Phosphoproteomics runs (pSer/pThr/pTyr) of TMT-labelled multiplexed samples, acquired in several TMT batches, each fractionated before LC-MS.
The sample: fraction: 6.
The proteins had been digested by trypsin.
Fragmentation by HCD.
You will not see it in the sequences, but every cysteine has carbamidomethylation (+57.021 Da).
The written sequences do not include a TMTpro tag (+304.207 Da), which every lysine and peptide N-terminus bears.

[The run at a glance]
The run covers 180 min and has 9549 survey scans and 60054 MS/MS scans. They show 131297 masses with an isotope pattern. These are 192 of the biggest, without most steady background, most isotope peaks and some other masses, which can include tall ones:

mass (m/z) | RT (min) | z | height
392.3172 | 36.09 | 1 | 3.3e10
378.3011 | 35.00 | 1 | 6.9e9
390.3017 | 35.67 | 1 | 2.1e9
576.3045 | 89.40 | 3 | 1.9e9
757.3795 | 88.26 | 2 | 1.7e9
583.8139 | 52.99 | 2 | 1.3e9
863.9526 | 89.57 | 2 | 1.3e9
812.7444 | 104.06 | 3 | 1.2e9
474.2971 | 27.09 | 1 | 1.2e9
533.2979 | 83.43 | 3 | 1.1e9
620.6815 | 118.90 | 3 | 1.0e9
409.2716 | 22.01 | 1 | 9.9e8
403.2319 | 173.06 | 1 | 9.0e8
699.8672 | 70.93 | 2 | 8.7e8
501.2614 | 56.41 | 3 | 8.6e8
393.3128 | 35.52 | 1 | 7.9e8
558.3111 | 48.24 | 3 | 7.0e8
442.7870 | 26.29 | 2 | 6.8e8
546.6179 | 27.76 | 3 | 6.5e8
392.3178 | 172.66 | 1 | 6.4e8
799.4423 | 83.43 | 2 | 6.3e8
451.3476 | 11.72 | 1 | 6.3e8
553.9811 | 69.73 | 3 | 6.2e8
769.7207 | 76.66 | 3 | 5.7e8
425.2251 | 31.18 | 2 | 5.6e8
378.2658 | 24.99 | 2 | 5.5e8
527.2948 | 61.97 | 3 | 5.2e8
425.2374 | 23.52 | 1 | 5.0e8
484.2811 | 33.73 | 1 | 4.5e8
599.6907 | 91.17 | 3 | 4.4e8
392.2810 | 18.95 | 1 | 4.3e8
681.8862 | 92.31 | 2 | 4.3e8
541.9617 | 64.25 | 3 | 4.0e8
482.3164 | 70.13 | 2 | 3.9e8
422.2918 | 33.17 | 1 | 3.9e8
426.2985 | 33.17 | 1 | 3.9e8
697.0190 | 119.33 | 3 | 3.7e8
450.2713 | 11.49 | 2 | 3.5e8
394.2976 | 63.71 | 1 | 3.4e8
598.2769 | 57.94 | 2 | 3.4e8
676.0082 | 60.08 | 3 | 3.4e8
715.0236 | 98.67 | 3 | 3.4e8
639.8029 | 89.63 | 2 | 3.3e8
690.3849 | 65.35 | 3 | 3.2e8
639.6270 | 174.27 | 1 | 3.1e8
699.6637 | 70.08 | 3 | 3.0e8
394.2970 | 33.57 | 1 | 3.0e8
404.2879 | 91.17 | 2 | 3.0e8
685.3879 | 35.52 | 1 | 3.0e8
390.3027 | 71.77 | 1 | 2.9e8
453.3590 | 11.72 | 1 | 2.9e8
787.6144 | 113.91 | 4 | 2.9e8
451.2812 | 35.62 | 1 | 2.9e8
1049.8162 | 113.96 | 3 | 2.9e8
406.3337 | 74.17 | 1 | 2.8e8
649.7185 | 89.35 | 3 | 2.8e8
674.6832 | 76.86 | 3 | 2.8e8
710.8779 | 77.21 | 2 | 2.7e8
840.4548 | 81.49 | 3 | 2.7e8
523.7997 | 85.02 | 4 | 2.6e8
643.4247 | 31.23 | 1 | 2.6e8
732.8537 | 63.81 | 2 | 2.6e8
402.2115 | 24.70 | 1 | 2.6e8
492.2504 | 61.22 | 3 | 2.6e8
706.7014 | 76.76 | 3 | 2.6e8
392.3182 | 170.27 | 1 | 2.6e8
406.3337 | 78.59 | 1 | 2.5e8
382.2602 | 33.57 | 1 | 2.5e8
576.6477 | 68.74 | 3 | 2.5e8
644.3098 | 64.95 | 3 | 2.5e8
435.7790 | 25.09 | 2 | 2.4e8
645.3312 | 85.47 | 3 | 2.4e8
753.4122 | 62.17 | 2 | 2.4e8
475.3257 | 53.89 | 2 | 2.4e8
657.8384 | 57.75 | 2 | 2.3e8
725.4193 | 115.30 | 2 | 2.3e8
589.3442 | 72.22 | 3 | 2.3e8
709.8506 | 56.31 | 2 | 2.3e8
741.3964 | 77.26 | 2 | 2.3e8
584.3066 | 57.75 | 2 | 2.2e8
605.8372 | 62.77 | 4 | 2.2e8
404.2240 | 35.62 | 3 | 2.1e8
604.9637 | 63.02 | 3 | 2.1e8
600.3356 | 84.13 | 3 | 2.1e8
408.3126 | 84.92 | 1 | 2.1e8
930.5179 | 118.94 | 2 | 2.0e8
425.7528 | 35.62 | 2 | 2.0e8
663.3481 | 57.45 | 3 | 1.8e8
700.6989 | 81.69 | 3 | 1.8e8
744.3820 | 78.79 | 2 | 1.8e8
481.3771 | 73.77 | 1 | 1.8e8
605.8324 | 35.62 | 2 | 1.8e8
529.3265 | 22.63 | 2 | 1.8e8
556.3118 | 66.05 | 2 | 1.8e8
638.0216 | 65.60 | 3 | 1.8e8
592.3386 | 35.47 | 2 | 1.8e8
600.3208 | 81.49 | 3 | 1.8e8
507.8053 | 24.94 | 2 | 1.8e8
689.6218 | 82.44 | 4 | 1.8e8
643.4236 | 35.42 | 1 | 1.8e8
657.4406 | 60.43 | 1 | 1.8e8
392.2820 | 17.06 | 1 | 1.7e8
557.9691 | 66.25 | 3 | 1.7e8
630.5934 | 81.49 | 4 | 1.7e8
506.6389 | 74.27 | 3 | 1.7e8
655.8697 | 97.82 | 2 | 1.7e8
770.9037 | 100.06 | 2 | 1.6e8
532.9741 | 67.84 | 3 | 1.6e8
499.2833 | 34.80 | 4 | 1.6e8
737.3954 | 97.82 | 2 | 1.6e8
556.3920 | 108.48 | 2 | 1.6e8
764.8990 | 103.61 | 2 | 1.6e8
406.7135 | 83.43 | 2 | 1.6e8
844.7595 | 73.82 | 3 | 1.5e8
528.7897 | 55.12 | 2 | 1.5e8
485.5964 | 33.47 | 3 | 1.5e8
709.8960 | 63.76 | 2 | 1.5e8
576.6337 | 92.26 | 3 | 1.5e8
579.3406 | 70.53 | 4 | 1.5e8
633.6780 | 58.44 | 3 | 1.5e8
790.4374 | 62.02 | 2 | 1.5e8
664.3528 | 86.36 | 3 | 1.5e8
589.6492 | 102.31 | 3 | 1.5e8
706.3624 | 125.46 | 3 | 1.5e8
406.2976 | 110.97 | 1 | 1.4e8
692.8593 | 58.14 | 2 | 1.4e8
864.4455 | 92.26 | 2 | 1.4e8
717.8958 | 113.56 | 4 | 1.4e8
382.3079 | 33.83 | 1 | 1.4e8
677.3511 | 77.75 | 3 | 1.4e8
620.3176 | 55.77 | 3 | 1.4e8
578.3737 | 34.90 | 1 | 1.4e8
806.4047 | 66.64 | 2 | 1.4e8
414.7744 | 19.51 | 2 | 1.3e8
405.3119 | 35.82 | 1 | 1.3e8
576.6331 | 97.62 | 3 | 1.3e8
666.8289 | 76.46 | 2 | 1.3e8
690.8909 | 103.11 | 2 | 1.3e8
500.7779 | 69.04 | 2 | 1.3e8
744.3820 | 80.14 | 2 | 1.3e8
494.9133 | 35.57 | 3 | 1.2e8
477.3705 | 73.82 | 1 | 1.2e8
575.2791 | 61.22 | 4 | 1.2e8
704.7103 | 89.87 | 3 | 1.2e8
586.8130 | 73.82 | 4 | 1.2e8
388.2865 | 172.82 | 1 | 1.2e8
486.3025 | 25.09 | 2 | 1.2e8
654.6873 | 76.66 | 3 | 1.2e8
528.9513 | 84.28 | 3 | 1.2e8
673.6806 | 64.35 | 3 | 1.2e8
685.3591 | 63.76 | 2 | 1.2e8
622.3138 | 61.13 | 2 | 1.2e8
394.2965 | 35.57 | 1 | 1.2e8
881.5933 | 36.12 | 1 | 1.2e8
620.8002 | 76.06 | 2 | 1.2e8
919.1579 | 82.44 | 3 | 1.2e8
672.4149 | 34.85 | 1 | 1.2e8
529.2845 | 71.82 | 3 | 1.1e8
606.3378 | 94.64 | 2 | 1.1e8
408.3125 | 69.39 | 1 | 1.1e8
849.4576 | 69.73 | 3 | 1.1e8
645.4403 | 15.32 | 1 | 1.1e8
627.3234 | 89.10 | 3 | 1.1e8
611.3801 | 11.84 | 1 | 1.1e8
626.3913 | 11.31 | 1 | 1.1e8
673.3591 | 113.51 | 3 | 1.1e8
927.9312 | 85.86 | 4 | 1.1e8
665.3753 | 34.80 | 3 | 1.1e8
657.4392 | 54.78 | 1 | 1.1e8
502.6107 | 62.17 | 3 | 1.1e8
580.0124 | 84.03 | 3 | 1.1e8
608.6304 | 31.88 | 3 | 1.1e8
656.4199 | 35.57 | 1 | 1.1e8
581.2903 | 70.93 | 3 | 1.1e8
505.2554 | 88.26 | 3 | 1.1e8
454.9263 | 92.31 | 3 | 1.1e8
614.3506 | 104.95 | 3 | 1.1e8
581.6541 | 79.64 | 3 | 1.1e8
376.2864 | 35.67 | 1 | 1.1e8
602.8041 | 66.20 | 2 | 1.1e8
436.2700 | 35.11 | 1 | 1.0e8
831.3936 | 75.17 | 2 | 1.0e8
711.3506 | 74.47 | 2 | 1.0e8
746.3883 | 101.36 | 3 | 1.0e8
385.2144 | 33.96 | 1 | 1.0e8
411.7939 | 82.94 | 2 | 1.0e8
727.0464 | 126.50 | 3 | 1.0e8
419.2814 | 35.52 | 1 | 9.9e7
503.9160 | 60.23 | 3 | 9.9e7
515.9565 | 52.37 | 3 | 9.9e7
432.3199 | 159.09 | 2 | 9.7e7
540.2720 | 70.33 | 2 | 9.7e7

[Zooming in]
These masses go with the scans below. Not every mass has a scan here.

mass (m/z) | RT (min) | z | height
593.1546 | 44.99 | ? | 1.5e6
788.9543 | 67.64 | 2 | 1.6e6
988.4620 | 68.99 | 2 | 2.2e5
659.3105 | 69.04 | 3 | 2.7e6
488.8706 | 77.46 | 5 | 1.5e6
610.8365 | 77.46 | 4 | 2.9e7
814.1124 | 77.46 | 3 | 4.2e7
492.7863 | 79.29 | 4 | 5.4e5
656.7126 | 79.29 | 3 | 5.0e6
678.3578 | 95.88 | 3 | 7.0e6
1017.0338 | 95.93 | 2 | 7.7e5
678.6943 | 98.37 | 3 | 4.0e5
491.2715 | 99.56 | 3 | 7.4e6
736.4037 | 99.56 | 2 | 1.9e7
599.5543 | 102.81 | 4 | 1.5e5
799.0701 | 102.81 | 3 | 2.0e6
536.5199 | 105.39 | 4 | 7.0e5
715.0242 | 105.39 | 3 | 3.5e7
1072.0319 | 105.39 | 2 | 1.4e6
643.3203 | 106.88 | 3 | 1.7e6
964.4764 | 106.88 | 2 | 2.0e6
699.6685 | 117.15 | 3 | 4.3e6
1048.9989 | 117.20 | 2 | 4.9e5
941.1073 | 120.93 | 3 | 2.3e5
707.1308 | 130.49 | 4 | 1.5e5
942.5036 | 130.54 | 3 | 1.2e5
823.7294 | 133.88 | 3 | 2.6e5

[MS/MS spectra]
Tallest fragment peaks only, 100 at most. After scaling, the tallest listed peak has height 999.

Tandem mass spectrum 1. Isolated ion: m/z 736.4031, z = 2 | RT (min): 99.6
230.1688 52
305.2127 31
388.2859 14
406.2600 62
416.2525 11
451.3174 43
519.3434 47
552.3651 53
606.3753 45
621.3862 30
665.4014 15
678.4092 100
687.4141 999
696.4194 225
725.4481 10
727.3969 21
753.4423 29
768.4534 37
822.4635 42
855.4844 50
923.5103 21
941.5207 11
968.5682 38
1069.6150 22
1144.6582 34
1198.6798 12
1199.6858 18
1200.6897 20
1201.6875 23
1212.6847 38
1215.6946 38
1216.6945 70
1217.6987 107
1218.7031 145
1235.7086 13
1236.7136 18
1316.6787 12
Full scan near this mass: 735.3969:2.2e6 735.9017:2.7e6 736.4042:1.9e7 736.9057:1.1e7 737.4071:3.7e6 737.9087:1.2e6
Leading candidate: TLSFS[Phospho]TK (confident, 99%)
Fragment ions:
ion	m/z
y1	451.32
y2	552.37
b1	406.26
b2	519.34
b3	606.38
b4	753.44
y3-H3PO4	621.39
y4-H3PO4	768.45
y5-H3PO4	855.48
y6-H3PO4	968.57
b5-H3PO4	822.46
b6-H3PO4	923.51
a4	725.45
prec-H3PO4++	687.41
prec-H2O++	727.40
cleaved tag	305.21

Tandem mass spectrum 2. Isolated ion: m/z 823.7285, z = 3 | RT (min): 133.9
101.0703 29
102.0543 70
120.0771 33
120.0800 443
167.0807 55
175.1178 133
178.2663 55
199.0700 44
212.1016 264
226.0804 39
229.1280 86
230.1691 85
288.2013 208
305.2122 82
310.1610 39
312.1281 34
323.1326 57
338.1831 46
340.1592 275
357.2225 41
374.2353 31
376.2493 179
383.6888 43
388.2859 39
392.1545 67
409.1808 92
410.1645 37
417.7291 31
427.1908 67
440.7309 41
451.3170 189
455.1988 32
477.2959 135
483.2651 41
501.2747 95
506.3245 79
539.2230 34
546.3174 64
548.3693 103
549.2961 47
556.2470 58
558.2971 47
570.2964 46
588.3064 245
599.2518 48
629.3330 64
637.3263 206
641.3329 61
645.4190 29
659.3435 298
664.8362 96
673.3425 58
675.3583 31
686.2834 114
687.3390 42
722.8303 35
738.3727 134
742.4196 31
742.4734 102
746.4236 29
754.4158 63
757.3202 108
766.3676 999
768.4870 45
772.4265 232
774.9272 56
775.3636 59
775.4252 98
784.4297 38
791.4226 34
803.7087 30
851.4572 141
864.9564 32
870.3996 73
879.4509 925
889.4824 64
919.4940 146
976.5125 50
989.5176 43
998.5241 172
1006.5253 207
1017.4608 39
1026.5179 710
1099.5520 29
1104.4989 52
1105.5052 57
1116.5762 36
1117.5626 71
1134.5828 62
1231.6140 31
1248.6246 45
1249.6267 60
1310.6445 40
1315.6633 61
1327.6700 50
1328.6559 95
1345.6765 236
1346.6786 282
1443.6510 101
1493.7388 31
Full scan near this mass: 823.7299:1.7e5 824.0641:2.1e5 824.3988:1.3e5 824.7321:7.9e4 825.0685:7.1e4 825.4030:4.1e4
Leading candidate: ATCELFPNQSFLASGSS[Phospho]IR (confident, 98%)
Fragment ions:
ion	m/z
y1	175.12
y2	288.20
y3	455.20
y5	599.25
y6	686.28
y7	757.32
y8	870.40
y9	1017.46
y10	1104.50
y13	1443.65
b1	376.25
b2	477.30
b3	637.33
b4	766.37
b5	879.45
b6	1026.52
y3-H3PO4	357.22
y5-H3PO4	501.27
y6-H3PO4	588.31
y7-H3PO4	659.34
y8-H3PO4	772.43
y8-NH3++	427.19
y9-H3PO4	919.49
y10-H3PO4	1006.53
y11-H3PO4	1134.58
y12-H3PO4	1248.62
y13-H3PO4	1345.68
y13-H3PO4++	673.34
a4	738.37
a5	851.46
a6	998.52
int. PN	212.10
int. PNQ	340.16
int. PNQSFL	687.34
immonium Q	101.07
immonium E	102.05
immonium F	120.08
cleaved tag	305.21
y10 13C	1105.51
y12-H3PO4 13C	1249.63
y13-H3PO4 13C	1346.68

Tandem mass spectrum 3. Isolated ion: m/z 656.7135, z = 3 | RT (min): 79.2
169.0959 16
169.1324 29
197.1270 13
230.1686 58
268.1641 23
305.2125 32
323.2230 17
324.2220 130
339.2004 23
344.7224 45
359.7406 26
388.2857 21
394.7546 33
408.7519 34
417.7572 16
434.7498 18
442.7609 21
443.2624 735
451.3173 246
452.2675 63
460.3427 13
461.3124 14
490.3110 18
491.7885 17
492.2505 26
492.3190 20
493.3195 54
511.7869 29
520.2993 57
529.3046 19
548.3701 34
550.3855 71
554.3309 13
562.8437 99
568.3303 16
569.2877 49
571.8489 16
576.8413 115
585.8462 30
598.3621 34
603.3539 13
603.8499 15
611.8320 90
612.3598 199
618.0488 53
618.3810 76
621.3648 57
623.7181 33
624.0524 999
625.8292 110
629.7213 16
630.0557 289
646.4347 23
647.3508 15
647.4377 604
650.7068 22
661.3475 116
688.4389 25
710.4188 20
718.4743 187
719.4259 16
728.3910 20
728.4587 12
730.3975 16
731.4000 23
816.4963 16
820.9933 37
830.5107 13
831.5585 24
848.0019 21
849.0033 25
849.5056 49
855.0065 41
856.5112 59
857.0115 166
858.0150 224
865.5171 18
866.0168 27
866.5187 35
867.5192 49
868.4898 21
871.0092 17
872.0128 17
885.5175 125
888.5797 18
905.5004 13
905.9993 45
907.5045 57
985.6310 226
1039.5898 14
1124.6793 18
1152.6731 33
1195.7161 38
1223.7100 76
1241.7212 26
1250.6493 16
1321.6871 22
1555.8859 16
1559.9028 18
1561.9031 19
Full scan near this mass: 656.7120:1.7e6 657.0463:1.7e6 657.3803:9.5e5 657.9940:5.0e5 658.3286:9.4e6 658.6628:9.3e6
Leading candidate: RLNQS[Phospho]PGLAPVK (confident, 99%)
Fragment ions:
ion	m/z
y1	451.32
y2	550.39
y3	647.44
y3++	324.22
y4	718.47
y4++	359.74
y5	831.56
y6	888.58
y7	985.63
y7++	493.32
b1	461.31
b3	688.44
b3++	344.72
b4	816.50
b4++	408.75
b5++	492.25
b7++	569.29
b8	1250.65
b8++	625.83
b9	1321.69
b9++	661.35
b5-H3PO4	885.52
b5-H3PO4++	443.26
b6-H3PO4++	491.79
b7-H3PO4	1039.59
b7-H3PO4++	520.30
b8-H3PO4	1152.67
b8-H3PO4++	576.84
b9-H3PO4	1223.71
b9-H3PO4++	612.36
b11-H3PO4++	710.42
prec-H3PO4+++	624.05
prec-H2O+++	650.71
int. AP	169.10
int. PV-CO	169.13
int. PV	197.13
int. PGL	268.16
int. PGLA	339.20
cleaved tag	305.21

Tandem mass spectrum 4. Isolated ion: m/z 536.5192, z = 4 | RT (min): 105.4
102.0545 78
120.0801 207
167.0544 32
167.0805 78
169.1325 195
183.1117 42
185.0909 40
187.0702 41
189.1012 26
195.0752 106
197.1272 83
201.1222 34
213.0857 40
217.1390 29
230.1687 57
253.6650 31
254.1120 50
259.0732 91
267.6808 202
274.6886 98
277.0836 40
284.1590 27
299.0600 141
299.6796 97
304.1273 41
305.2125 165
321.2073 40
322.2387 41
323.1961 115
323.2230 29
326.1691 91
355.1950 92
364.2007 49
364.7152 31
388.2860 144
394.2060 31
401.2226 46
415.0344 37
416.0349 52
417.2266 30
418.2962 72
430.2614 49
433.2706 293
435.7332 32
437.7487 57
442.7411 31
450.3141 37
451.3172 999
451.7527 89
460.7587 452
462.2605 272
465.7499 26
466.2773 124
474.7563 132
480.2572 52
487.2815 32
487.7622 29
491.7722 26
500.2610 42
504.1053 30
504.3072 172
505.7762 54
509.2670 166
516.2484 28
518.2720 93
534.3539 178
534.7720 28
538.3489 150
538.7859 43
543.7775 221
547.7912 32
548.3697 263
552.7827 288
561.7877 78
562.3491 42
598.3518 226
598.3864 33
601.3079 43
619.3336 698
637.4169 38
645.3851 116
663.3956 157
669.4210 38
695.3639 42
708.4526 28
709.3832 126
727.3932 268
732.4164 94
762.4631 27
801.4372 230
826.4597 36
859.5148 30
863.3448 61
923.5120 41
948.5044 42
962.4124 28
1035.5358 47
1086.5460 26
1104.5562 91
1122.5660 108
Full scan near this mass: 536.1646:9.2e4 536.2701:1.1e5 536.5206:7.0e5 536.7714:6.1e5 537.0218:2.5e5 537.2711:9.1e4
Leading candidate: QADLS[Phospho]FSSPVEM[Oxidation]K (confident, 99%)
Fragment ions:
ion	m/z
y1	451.32
y2	598.35
y2++	299.68
y3	727.39
y3++	364.20
y4	826.46
y5	923.51
y5++	462.26
y6++	505.78
b1	433.27
b2	504.31
b3	619.33
b4	732.42
y2-CH4SO	534.35
y2-CH4SO++	267.68
y3-CH4SO	663.40
y3-H2O	709.38
y3-H2O++	355.20
y4-CH4SO	762.46
y5-CH4SO	859.51
y5-CH4SO++	430.26
b2-NH3	487.28
b5-H3PO4	801.44
b6-H3PO4	948.50
b7-H3PO4	1035.54
b8-H3PO4	1122.57
int. SP-H2O	167.08
int. PV-CO	169.13
int. SP	185.09
int. AD	187.07
int. PV	197.13
int. EM[Oxidation]-H2O	259.07
int. EM[Oxidation]	277.08
int. SPV	284.16
int. PVE	326.17
immonium E	102.05
immonium F	120.08
cleaved tag	305.21

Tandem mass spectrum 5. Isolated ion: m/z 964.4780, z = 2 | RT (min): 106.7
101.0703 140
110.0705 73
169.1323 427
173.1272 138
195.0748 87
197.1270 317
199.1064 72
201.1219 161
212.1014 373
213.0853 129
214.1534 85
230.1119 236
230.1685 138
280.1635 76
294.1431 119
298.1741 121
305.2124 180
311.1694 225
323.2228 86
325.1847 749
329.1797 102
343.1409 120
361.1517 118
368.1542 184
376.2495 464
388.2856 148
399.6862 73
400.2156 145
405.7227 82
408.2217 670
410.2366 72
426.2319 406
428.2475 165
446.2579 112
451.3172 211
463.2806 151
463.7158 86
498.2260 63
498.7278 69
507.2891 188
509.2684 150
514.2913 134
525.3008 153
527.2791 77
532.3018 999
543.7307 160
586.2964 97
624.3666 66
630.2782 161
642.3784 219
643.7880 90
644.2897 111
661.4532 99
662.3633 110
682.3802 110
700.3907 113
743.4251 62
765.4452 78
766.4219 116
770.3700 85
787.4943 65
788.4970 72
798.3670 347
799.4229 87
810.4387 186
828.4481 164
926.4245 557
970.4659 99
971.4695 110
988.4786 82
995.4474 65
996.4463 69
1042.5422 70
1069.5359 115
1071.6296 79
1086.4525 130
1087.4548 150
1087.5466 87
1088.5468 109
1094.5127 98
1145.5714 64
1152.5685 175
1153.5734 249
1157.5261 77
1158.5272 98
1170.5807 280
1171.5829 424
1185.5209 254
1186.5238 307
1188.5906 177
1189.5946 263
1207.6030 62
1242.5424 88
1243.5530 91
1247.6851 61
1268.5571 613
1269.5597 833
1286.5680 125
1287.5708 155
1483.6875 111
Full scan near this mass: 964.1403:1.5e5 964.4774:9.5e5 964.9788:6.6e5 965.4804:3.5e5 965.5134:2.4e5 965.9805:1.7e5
Leading candidate: ASS[Phospho]PAQCVTPVQTVV (confident, 99%)
Fragment ions:
ion	m/z
y4	446.26
y6	642.38
y7	743.43
b1	376.25
b2	463.28
b3	630.28
b5	798.37
b6	926.42
b7	1086.45
b8	1185.52
b9	1286.57
y4-H2O	428.25
y6-H2O	624.37
b3-H3PO4	532.30
b5-H3PO4	700.39
b6-H3PO4	828.45
b7-H3PO4	988.48
b8-H3PO4	1087.55
b9-H3PO4	1188.59
b9-H2O	1268.56
a5	770.37
a8	1157.53
int. VTP-H2O	280.16
int. VTP	298.17
int. VQT-H2O	311.17
int. PVQ	325.18
int. VQT	329.18
int. CVT-H2O	343.14
int. CVT	361.15
int. TPVQ	426.23
int. PVQTV	525.30
immonium Q	101.07
cleaved tag	305.21
b7 13C	1087.45
b8-H3PO4 13C	1088.55
a8 13C	1158.53
b8 13C	1186.52
b9-H2O 13C	1269.56
b9 13C	1287.57

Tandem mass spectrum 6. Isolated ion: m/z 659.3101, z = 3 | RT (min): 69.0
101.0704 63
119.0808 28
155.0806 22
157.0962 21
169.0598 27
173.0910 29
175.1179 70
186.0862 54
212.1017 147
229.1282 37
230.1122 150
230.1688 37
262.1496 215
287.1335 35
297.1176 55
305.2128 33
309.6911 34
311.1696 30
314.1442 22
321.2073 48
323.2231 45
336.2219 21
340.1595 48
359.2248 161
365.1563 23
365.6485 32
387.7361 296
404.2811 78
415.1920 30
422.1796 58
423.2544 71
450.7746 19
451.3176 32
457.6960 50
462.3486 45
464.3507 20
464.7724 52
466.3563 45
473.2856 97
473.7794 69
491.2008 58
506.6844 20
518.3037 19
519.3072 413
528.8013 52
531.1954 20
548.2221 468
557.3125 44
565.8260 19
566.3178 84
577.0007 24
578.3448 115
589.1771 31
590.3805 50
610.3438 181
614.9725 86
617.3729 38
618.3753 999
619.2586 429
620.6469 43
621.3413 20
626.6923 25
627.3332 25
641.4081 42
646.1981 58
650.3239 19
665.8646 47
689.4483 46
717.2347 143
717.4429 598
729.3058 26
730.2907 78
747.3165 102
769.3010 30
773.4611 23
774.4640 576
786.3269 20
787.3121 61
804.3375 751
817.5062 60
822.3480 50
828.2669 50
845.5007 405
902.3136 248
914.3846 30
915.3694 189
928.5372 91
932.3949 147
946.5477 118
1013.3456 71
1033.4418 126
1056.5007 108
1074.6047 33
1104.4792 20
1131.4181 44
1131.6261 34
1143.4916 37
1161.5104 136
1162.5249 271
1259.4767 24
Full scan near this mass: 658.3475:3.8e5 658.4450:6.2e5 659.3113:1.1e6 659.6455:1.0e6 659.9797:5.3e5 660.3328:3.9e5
Leading candidate: VDVVGATQGQAGS[Phospho]CSR (confident, 98%)
Fragment ions:
ion	m/z
y1	175.12
y2	262.15
y3	422.18
y4	589.18
y5	646.20
y6	717.23
y8	902.31
y10	1131.42
y12	1259.48
y14++	729.31
b1	404.28
b2	519.31
b3	618.38
b4	717.44
b5	774.46
b6	845.50
b7	946.55
b8	1074.60
b9	1131.63
y4-H3PO4	491.20
y5-H3PO4	548.22
y6-H3PO4	619.26
y7-H3PO4	747.32
y7-NH3	828.27
y8-H3PO4	804.34
y9-H3PO4	932.39
y9-NH3	1013.35
y9-H2O++	506.68
y10-H3PO4	1033.44
y11-H3PO4	1104.48
y12-H3PO4	1161.51
b7-H2O	928.54
a3	590.38
a4	689.45
a6	817.51
int. AT-H2O	155.08
int. VG	157.10
int. AT	173.09
int. QG	186.09
int. TQ-H2O	212.10
int. TQ	230.11
int. TQG	287.13
int. QGQ	314.14
int. TQGQ	415.19
immonium Q	101.07
cleaved tag	305.21

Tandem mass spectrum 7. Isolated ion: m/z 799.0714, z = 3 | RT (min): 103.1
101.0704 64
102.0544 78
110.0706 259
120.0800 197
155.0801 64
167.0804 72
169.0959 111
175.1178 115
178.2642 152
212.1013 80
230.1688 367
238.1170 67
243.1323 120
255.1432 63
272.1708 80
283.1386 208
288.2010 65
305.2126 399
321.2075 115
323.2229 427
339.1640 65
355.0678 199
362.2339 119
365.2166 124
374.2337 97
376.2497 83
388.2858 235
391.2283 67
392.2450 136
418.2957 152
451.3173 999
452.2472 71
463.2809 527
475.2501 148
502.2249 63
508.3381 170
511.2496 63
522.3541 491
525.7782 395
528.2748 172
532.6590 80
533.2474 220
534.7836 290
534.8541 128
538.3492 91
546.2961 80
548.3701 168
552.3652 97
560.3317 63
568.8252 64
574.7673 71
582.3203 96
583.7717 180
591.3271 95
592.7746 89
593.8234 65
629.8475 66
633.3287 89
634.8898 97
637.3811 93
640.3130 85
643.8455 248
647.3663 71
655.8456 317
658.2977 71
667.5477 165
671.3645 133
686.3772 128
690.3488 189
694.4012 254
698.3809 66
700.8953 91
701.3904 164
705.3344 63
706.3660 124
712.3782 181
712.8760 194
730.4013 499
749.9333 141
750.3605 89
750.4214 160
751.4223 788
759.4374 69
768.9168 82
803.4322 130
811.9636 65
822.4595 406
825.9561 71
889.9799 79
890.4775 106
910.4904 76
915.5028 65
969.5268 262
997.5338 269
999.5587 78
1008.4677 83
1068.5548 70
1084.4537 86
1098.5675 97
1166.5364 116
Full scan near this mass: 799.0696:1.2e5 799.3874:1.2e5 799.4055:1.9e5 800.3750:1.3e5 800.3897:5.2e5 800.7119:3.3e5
Leading candidate: SAPST[Phospho]PTGTLEFAGGDAK (probable, 95%)
Fragment ions:
ion	m/z
y1	451.32
y2	522.35
y3	637.38
y4	694.40
y5	751.42
y6	822.46
y7	969.53
y8	1098.57
b1	392.25
b2	463.28
b3	560.33
b4	647.37
b5-H3PO4	730.40
b7-H2O	1008.47
b9-H2O	1166.54
immonium E	102.05
immonium F	120.08
cleaved tag	305.21

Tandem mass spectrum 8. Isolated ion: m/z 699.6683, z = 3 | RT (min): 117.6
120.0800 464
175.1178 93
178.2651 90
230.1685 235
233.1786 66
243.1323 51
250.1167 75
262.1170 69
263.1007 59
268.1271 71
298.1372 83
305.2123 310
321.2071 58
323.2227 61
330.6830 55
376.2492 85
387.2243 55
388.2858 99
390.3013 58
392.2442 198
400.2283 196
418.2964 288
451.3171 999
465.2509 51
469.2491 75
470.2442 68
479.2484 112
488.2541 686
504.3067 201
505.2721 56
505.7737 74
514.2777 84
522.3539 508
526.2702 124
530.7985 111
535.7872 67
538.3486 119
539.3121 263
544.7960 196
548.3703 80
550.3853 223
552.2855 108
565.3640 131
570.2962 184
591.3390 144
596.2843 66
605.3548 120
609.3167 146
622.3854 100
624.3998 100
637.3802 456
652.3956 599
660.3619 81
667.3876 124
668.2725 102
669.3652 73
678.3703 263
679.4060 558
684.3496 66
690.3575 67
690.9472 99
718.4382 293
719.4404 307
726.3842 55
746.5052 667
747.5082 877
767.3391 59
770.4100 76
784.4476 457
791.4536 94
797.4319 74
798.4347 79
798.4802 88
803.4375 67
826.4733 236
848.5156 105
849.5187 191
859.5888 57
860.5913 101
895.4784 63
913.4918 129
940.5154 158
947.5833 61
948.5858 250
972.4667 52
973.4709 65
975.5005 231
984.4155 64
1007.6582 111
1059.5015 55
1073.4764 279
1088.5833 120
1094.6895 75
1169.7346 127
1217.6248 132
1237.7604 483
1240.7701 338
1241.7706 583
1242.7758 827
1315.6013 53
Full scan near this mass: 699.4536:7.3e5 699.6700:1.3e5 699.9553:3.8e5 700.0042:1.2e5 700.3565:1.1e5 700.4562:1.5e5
Leading candidate: LFGGFNSSDTVTS[Phospho]PQR (probable, 95%)
Fragment ions:
ion	m/z
y1	175.12
y3	400.23
y5	668.27
y6	767.34
b1	418.30
b2	565.36
b3	622.39
b4	679.41
b5	826.47
b6	940.52
y4-H3PO4	469.25
y5-H3PO4	570.30
y6-H3PO4	669.37
y7-H3PO4	770.41
y9-H3PO4	972.47
y10-H3PO4	1059.50
a1	390.30
a5	798.48
immonium F	120.08
cleaved tag	305.21

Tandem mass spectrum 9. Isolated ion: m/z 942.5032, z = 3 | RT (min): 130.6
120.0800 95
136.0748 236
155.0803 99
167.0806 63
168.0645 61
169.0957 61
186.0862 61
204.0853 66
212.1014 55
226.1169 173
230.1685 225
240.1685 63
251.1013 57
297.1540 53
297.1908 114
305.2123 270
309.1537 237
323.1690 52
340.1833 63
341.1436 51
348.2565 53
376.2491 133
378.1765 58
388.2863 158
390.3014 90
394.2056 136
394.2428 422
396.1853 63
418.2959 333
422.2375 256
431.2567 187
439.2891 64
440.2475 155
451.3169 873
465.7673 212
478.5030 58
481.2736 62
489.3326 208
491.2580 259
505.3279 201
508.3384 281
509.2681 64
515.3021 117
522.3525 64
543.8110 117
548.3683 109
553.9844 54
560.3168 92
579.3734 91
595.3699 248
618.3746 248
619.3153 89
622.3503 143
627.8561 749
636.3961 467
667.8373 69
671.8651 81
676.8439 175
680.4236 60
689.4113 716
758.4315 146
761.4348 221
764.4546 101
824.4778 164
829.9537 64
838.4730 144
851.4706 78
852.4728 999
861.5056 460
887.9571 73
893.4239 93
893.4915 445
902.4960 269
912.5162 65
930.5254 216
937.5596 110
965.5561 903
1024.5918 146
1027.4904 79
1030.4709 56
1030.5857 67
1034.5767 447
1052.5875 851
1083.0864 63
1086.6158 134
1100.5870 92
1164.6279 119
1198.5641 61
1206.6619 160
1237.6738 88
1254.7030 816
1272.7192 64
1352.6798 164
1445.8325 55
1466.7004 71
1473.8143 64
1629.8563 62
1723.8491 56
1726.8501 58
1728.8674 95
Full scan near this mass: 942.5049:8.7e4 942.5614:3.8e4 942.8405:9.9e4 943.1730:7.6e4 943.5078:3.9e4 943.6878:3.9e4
Leading candidate: LAEAYLSPGPGLPAGVS[Phospho]PQGQK (confident, 99%)
Fragment ions:
ion	m/z
y1	451.32
y2	579.37
y3	636.40
y4	764.45
y5	861.51
y5++	431.26
y10	1352.68
y10++	676.84
b1	418.30
b2	489.33
b3	618.37
b4	689.41
b5	852.47
b6	965.56
b7	1052.59
b9	1206.66
b12	1473.81
y6-H3PO4	930.53
y6-H3PO4++	465.77
y7-H3PO4++	515.30
y8-H3PO4	1086.62
y8-H3PO4++	543.81
y9-H2O++	619.32
y10-H3PO4	1254.70
y10-H3PO4++	627.86
y10-H2O++	667.84
y13-H3PO4++	761.43
y15-H3PO4++	838.47
b7-H2O	1034.58
a1	390.30
a5	824.48
a6	937.56
a7	1024.59
a12	1445.83
int. PG	155.08
int. PA	169.10
int. QG	186.09
int. GPG	212.10
int. PQ	226.12
int. PGPG	309.15
int. PGPGL	422.24
immonium Y	136.07
cleaved tag	305.21

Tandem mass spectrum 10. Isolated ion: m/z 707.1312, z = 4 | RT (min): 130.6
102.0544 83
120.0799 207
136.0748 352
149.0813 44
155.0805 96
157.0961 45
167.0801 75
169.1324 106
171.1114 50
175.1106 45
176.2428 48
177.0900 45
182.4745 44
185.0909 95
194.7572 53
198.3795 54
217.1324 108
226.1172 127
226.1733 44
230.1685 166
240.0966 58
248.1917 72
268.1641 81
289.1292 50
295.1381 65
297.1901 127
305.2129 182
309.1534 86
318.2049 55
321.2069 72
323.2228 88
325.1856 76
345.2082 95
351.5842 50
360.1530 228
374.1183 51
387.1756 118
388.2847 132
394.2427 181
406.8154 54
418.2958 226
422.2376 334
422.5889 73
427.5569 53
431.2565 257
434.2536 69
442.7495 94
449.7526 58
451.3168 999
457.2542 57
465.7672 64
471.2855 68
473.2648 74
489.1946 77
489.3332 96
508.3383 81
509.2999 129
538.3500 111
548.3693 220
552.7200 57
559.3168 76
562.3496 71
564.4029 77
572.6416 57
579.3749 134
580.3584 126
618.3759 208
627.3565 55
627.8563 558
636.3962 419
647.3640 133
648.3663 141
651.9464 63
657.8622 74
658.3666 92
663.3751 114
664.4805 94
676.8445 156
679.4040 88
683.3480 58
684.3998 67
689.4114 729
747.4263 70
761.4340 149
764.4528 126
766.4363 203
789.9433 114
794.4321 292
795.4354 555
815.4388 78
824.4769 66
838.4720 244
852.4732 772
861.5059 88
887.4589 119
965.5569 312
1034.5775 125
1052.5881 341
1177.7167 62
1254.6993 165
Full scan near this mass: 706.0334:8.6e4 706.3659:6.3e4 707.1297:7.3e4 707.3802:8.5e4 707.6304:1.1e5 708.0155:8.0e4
Same neutral mass as scan 9, in a different charge state and at about the same time. Shared peaks include scan 9's b7, y1, y2, y3, y4, y5, y5++ and y10++.
Leading candidate: LAEAYLSPGPGLPAGVS[Phospho]PQGQK (confident, 99%)
Fragment ions:
ion	m/z
y1	451.32
y2	579.37
y3	636.40
y4	764.45
y5	861.51
y5++	431.26
y10++	676.84
y15++	887.46
b1	418.30
b2	489.33
b3	618.38
b4	689.41
b5	852.47
b6	965.56
b7	1052.59
y2-NH3	562.35
y4-NH3	747.43
y6-H3PO4++	465.77
y10-H3PO4	1254.70
y10-H3PO4++	627.86
y11-H3PO4++	684.40
y13-H3PO4++	761.43
y14-H3PO4++	789.94
y15-H3PO4++	838.47
b7-H2O	1034.58
a5	824.48
int. PG	155.08
int. GV	157.10
int. SP-H2O	167.08
int. GL	171.11
int. SP	185.09
int. PQ	226.12
int. PGL	268.16
int. PGPG	309.15
int. GPGL	325.19
int. PGPGL	422.24
immonium E	102.05
immonium Y	136.07
cleaved tag	305.21

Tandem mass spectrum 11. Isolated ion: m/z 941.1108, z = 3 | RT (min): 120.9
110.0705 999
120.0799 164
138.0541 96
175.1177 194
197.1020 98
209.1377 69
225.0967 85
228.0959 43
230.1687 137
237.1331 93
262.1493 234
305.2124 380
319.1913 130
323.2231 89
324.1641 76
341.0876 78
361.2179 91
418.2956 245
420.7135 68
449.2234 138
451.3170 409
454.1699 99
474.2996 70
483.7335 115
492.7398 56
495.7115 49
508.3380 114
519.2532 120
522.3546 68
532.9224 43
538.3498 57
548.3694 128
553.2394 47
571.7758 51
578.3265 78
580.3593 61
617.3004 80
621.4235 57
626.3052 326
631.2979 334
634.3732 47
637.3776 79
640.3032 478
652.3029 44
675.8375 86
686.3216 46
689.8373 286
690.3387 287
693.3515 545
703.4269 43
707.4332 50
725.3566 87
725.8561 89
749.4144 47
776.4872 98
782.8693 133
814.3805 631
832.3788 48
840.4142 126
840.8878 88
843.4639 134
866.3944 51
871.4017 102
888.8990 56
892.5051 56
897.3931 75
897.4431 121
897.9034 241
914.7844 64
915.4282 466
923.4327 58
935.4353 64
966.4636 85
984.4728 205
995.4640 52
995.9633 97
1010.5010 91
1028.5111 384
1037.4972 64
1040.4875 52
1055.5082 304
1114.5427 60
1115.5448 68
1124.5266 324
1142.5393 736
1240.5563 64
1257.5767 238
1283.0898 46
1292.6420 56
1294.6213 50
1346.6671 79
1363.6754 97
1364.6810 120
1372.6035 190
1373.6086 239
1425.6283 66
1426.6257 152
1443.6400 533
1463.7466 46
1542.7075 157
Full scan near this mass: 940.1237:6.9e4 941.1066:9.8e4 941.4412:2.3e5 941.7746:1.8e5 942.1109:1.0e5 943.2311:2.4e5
Leading candidate: LCDFGSASHVADNDITPY[Phospho]LVSR (confident, 99%)
Fragment ions:
ion	m/z
y1	175.12
y2	262.15
y3	361.22
y4	474.30
y6	814.38
y7	915.43
y8	1028.51
y10	1257.58
y11	1372.60
y12	1443.64
y13	1542.71
b1	418.30
b2	578.33
b3	693.35
b4	840.41
b5	897.44
b6	984.47
b7	1055.51
b8	1142.54
b9++	640.30
b10++	689.84
b11++	725.36
b12++	782.87
b14++	897.39
y8-H2O	1010.50
y10-NH3	1240.56
y12-H2O	1425.63
y12-NH3	1426.63
b6-H2O	966.46
b7-H2O	1037.50
b8-H2O	1124.53
b9-H2O++	631.30
b16-H2O++	995.46
b16-NH3++	995.96
a8	1114.54
prec-NH3+++	935.44
int. SH-CO	197.10
int. HV-CO	209.14
int. SH	225.10
int. HV	237.13
int. SHV	324.16
int. PY[Phospho]	341.09
int. PY[Phospho]L	454.17
int. PY[Phospho]LV	553.24
immonium H	110.07
immonium F	120.08
cleaved tag	305.21
b10++ 13C	690.34
b11++ 13C	725.86
a8 13C	1115.54
y11 13C	1373.61

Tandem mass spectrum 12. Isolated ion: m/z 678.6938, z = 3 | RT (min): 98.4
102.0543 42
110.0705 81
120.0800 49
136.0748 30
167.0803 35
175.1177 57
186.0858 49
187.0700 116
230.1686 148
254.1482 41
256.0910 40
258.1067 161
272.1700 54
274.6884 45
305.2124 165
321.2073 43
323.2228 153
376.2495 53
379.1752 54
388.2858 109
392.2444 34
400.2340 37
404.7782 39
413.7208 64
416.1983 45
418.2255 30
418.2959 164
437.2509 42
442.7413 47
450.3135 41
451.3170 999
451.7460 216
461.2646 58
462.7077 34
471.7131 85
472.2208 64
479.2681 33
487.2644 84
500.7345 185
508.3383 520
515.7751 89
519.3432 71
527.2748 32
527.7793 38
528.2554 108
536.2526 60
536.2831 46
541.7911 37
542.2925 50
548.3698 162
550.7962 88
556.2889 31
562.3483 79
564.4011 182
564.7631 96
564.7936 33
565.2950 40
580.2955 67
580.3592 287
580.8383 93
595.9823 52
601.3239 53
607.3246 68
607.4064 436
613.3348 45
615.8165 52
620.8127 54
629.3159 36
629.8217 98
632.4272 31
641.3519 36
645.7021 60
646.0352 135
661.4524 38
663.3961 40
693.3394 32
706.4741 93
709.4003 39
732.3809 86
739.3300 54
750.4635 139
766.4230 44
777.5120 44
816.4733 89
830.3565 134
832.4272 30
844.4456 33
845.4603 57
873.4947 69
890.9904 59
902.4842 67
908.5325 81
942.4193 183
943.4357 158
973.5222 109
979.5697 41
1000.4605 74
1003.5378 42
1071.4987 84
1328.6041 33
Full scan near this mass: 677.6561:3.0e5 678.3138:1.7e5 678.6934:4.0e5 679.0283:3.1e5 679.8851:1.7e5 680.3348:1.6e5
Leading candidate: AAS[Phospho]TDLGAGEAVVGK (possible, 60%) / AAST[Phospho]DLGAGEAVVGK (possible, 40%)
The fragments leave the site open.
Fragment ions (top candidate):
ion	m/z
y1	451.32
y2	508.34
y3	607.41
y4	706.47
y5	777.51
b1	376.25
b5	830.36
b6	943.44
b7	1000.46
b8	1071.50
b11	1328.60
b5-H3PO4	732.38
b6-H3PO4	845.46
b7-H3PO4	902.48
b8-H3PO4	973.52
prec-H3PO4+++	646.04
int. GAG	186.09
int. AGE	258.11
immonium E	102.05
cleaved tag	305.21

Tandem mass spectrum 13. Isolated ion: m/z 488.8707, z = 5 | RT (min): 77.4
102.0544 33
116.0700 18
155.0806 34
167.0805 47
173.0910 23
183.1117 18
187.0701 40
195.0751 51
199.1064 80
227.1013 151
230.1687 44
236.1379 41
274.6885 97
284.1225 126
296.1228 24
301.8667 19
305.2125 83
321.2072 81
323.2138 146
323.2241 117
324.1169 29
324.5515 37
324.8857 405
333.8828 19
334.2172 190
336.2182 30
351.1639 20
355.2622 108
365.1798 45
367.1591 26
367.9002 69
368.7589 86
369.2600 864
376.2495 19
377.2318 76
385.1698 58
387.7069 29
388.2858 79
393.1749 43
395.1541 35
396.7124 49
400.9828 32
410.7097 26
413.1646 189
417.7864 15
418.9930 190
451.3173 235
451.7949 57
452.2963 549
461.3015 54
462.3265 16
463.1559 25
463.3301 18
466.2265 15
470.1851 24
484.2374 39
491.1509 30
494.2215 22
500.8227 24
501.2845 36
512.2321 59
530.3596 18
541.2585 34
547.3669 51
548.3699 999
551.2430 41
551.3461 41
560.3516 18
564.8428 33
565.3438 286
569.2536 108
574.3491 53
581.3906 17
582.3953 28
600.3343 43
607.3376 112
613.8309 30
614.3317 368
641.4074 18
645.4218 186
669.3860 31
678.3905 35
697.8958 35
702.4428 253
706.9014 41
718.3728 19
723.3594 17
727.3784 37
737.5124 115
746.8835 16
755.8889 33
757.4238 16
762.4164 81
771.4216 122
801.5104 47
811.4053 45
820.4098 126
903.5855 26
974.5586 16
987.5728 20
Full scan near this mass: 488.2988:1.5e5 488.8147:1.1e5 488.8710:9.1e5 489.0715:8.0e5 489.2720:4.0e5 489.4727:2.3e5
Leading candidate: KPS[Phospho]PEPEGEVGPPK (confident, 99%)
Fragment ions:
ion	m/z
y1	451.32
y2	548.37
y2++	274.69
y3	645.42
y3++	323.21
y4	702.44
y5	801.51
y7	987.57
y9++	607.34
b1	737.51
b1++	369.26
b2++	417.79
b3++	501.28
b5++	614.33
b7++	727.38
b8++	755.89
b9++	820.41
y2-H2O	530.36
b3-H3PO4	903.59
b3-H3PO4++	452.30
b4-H3PO4++	500.82
b5-H3PO4++	565.34
b7-H3PO4++	678.39
b7-H2O++	718.37
b8-H3PO4++	706.90
b8-H2O++	746.88
b9-H3PO4++	771.42
b9-H2O++	811.41
int. GP	155.08
int. EG	187.07
int. PE-CO	199.11
int. PE	227.10
int. PEG	284.12
int. EPEG	413.16
int. PS[Phospho]PE	491.15
int. PEGEV	512.23
int. PEGEVG	569.25
immonium E	102.05
cleaved tag	305.21

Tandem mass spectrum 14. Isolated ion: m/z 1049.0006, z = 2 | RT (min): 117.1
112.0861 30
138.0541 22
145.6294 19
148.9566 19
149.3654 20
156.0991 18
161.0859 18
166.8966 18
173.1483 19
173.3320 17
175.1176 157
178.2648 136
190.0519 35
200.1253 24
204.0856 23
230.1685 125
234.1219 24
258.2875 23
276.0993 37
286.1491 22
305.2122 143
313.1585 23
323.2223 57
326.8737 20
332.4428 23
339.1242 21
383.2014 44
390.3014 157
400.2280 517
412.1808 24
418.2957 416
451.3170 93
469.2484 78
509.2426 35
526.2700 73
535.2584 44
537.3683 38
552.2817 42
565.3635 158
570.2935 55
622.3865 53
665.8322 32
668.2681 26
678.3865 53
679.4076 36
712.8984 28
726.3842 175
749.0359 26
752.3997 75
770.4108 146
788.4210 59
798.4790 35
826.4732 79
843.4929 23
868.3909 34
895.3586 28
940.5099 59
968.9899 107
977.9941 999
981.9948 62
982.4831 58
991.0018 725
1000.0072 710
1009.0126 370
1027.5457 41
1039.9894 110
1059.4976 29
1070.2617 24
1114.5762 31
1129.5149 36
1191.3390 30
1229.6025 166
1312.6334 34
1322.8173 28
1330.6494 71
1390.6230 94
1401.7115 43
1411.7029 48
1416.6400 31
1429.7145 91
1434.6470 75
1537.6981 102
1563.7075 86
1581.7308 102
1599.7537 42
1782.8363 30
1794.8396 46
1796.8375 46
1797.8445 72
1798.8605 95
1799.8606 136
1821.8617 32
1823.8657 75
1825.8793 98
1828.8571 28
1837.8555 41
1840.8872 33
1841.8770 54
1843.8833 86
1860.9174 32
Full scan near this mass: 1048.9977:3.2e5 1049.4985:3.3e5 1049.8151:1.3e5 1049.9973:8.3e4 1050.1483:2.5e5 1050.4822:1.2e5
Same neutral mass as scan 8, in a different charge state and at about the same time. The peaks in common include that scan's b2, b3, b4, b5, b6, y1, y3 and y5.
Leading candidate: LFGGFNSSDTVTS[Phospho]PQR (confident, 99%)
Fragment ions:
ion	m/z
y1	175.12
y3	400.23
y5	668.27
y7	868.39
b1	418.30
b2	565.36
b3	622.39
b4	679.41
b5	826.47
b6	940.51
b7	1027.55
b8	1114.58
b9	1229.60
b10	1330.65
b11	1429.71
y2-NH3	286.15
y3-NH3	383.20
y4-H3PO4	469.25
y5-H3PO4	570.29
y7-H3PO4	770.41
y10-H3PO4	1059.50
y14-H3PO4	1434.65
y15-H3PO4	1581.73
b10-H2O	1312.63
b11-H2O	1411.70
a1	390.30
a2	537.37
a5	798.48
prec-H3PO4++	1000.01
prec-H2O++	1039.99
immonium R-NH3	112.09
cleaved tag	305.21

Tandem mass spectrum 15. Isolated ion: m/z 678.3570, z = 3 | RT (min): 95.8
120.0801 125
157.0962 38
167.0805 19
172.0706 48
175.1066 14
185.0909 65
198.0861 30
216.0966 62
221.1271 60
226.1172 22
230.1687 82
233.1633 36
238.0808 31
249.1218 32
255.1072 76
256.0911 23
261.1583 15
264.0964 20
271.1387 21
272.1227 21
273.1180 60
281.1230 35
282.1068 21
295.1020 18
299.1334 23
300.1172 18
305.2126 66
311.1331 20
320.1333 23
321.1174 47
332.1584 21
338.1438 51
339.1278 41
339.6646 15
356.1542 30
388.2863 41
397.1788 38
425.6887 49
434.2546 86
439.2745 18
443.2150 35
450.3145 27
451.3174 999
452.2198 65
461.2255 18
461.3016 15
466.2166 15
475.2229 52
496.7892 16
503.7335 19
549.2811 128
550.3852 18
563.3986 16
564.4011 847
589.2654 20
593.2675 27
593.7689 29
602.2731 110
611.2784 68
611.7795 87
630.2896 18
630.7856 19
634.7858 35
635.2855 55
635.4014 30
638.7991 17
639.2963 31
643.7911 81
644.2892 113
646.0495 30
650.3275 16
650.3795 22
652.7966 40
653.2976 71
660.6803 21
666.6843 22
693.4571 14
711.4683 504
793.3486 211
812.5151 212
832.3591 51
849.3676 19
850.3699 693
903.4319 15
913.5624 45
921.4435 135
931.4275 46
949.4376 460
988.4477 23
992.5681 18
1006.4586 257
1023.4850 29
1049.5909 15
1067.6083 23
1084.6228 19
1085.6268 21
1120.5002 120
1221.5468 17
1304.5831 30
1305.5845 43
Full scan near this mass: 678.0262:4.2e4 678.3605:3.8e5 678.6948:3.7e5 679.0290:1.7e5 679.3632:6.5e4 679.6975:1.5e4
Leading candidate: EDEDGVGNTTFLK (confident, 99%)
Fragment ions:
ion	m/z
y1	451.32
y2	564.40
y3	711.47
y4	812.52
y5	913.56
y7	1084.62
b1	434.25
b2	549.28
b4	793.35
b5	850.37
b6	949.44
b7	1006.46
b8	1120.50
b9	1221.55
y3-H2O	693.46
y7-NH3	1067.61
b5-H2O	832.36
b6-H2O	931.43
b7-H2O	988.45
b10-H2O	1304.58
a3	650.33
a6	921.44
int. GV	157.10
int. GN	172.07
int. NT-H2O	198.09
int. NT	216.10
int. TF-CO	221.13
int. FL-CO	233.16
int. TF	249.12
int. GNT-H2O	255.11
int. FL	261.16
int. VGN	271.14
int. DGV	272.12
int. GNT	273.12
immonium F	120.08
cleaved tag	305.21
y7 13C	1085.63
b10-H2O 13C	1305.58

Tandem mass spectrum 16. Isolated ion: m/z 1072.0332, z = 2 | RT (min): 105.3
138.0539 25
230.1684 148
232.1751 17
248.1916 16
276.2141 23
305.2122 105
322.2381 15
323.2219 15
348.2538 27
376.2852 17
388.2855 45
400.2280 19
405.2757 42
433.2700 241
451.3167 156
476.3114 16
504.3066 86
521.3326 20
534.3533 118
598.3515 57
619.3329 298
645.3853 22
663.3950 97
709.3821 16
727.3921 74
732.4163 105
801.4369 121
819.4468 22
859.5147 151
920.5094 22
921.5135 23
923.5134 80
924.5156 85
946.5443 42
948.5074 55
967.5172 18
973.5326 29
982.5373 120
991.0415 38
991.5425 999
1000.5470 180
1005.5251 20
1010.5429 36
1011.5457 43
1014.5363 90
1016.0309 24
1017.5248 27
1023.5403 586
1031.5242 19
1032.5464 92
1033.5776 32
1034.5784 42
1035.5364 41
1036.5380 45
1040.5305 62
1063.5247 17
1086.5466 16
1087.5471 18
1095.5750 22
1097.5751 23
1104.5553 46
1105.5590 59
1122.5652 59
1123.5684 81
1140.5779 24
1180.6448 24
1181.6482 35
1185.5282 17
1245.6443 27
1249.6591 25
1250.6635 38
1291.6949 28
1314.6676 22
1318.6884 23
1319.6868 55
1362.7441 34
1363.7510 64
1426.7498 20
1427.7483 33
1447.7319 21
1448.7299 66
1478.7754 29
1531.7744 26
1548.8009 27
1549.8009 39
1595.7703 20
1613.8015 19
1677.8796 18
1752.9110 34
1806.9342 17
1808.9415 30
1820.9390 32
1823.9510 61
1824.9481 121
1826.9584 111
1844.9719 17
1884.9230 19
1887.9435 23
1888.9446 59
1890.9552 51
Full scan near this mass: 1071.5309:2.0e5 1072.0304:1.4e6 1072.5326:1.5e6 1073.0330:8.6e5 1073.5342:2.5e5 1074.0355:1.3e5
The same neutral mass as scan 4, at another charge and at about the same time. Shared peaks include scan 4's b1, b2, b3, b4, y1, y2, y3 and y5.
Leading candidate: QADLS[Phospho]FSSPVEM[Oxidation]K (probable, 85%) / QADLSFS[Phospho]SPVEM[Oxidation]K (unlikely, 15%)
The fragments leave the site open.
Fragment ions (top candidate):
ion	m/z
y1	451.32
y2	598.35
y3	727.39
y5	923.51
y6	1010.54
y7	1097.58
b1	433.27
b2	504.31
b3	619.33
b4	732.42
y2-CH4SO	534.35
y3-CH4SO	663.40
y3-H2O	709.38
y5-CH4SO	859.51
y6-CH4SO	946.54
y7-CH4SO	1033.58
y8-CH4SO	1180.64
y10-H3PO4	1426.75
b5-H3PO4	801.44
b6-H3PO4	948.51
b7-H3PO4	1035.54
b8-H3PO4	1122.57
b10-H3PO4	1318.69
b11-H3PO4	1447.73
a1	405.28
a2	476.31
prec-NH3++	1063.52
cleaved tag	305.21
y5 13C	924.52
y6 13C	1011.55
b7-H3PO4 13C	1036.54
b8-H3PO4 13C	1123.57
y8-CH4SO 13C	1181.65
y10-H3PO4 13C	1427.75

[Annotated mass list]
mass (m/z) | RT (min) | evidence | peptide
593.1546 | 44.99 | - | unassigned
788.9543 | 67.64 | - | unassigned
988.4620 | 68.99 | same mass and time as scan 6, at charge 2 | VDVVGATQGQAGS[Phospho]CSR
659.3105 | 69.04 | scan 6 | VDVVGATQGQAGS[Phospho]CSR
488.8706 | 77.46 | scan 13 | KPS[Phospho]PEPEGEVGPPK
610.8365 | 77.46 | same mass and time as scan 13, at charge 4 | KPS[Phospho]PEPEGEVGPPK
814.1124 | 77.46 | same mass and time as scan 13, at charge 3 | KPS[Phospho]PEPEGEVGPPK
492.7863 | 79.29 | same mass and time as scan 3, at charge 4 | RLNQS[Phospho]PGLAPVK
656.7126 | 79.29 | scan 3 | RLNQS[Phospho]PGLAPVK
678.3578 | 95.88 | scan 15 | EDEDGVGNTTFLK
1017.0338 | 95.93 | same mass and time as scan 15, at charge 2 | EDEDGVGNTTFLK
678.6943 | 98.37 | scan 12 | AAS[Phospho]TDLGAGEAVVGK (site uncertain)
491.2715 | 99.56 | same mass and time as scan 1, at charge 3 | TLSFS[Phospho]TK
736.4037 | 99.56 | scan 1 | TLSFS[Phospho]TK
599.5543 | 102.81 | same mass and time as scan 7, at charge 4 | SAPST[Phospho]PTGTLEFAGGDAK
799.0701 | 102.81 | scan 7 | SAPST[Phospho]PTGTLEFAGGDAK
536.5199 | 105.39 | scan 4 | QADLS[Phospho]FSSPVEM[Oxidation]K
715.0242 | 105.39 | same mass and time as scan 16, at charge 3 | QADLS[Phospho]FSSPVEM[Oxidation]K (site uncertain)
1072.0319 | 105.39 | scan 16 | QADLS[Phospho]FSSPVEM[Oxidation]K (site uncertain)
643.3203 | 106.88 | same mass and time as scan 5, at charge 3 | ASS[Phospho]PAQCVTPVQTVV
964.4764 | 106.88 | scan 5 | ASS[Phospho]PAQCVTPVQTVV
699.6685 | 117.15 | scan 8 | LFGGFNSSDTVTS[Phospho]PQR
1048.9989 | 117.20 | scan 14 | LFGGFNSSDTVTS[Phospho]PQR
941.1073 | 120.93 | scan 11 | LCDFGSASHVADNDITPY[Phospho]LVSR
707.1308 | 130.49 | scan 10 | LAEAYLSPGPGLPAGVS[Phospho]PQGQK
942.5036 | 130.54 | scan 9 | LAEAYLSPGPGLPAGVS[Phospho]PQGQK
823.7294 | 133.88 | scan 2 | ATCELFPNQSFLASGSS[Phospho]IR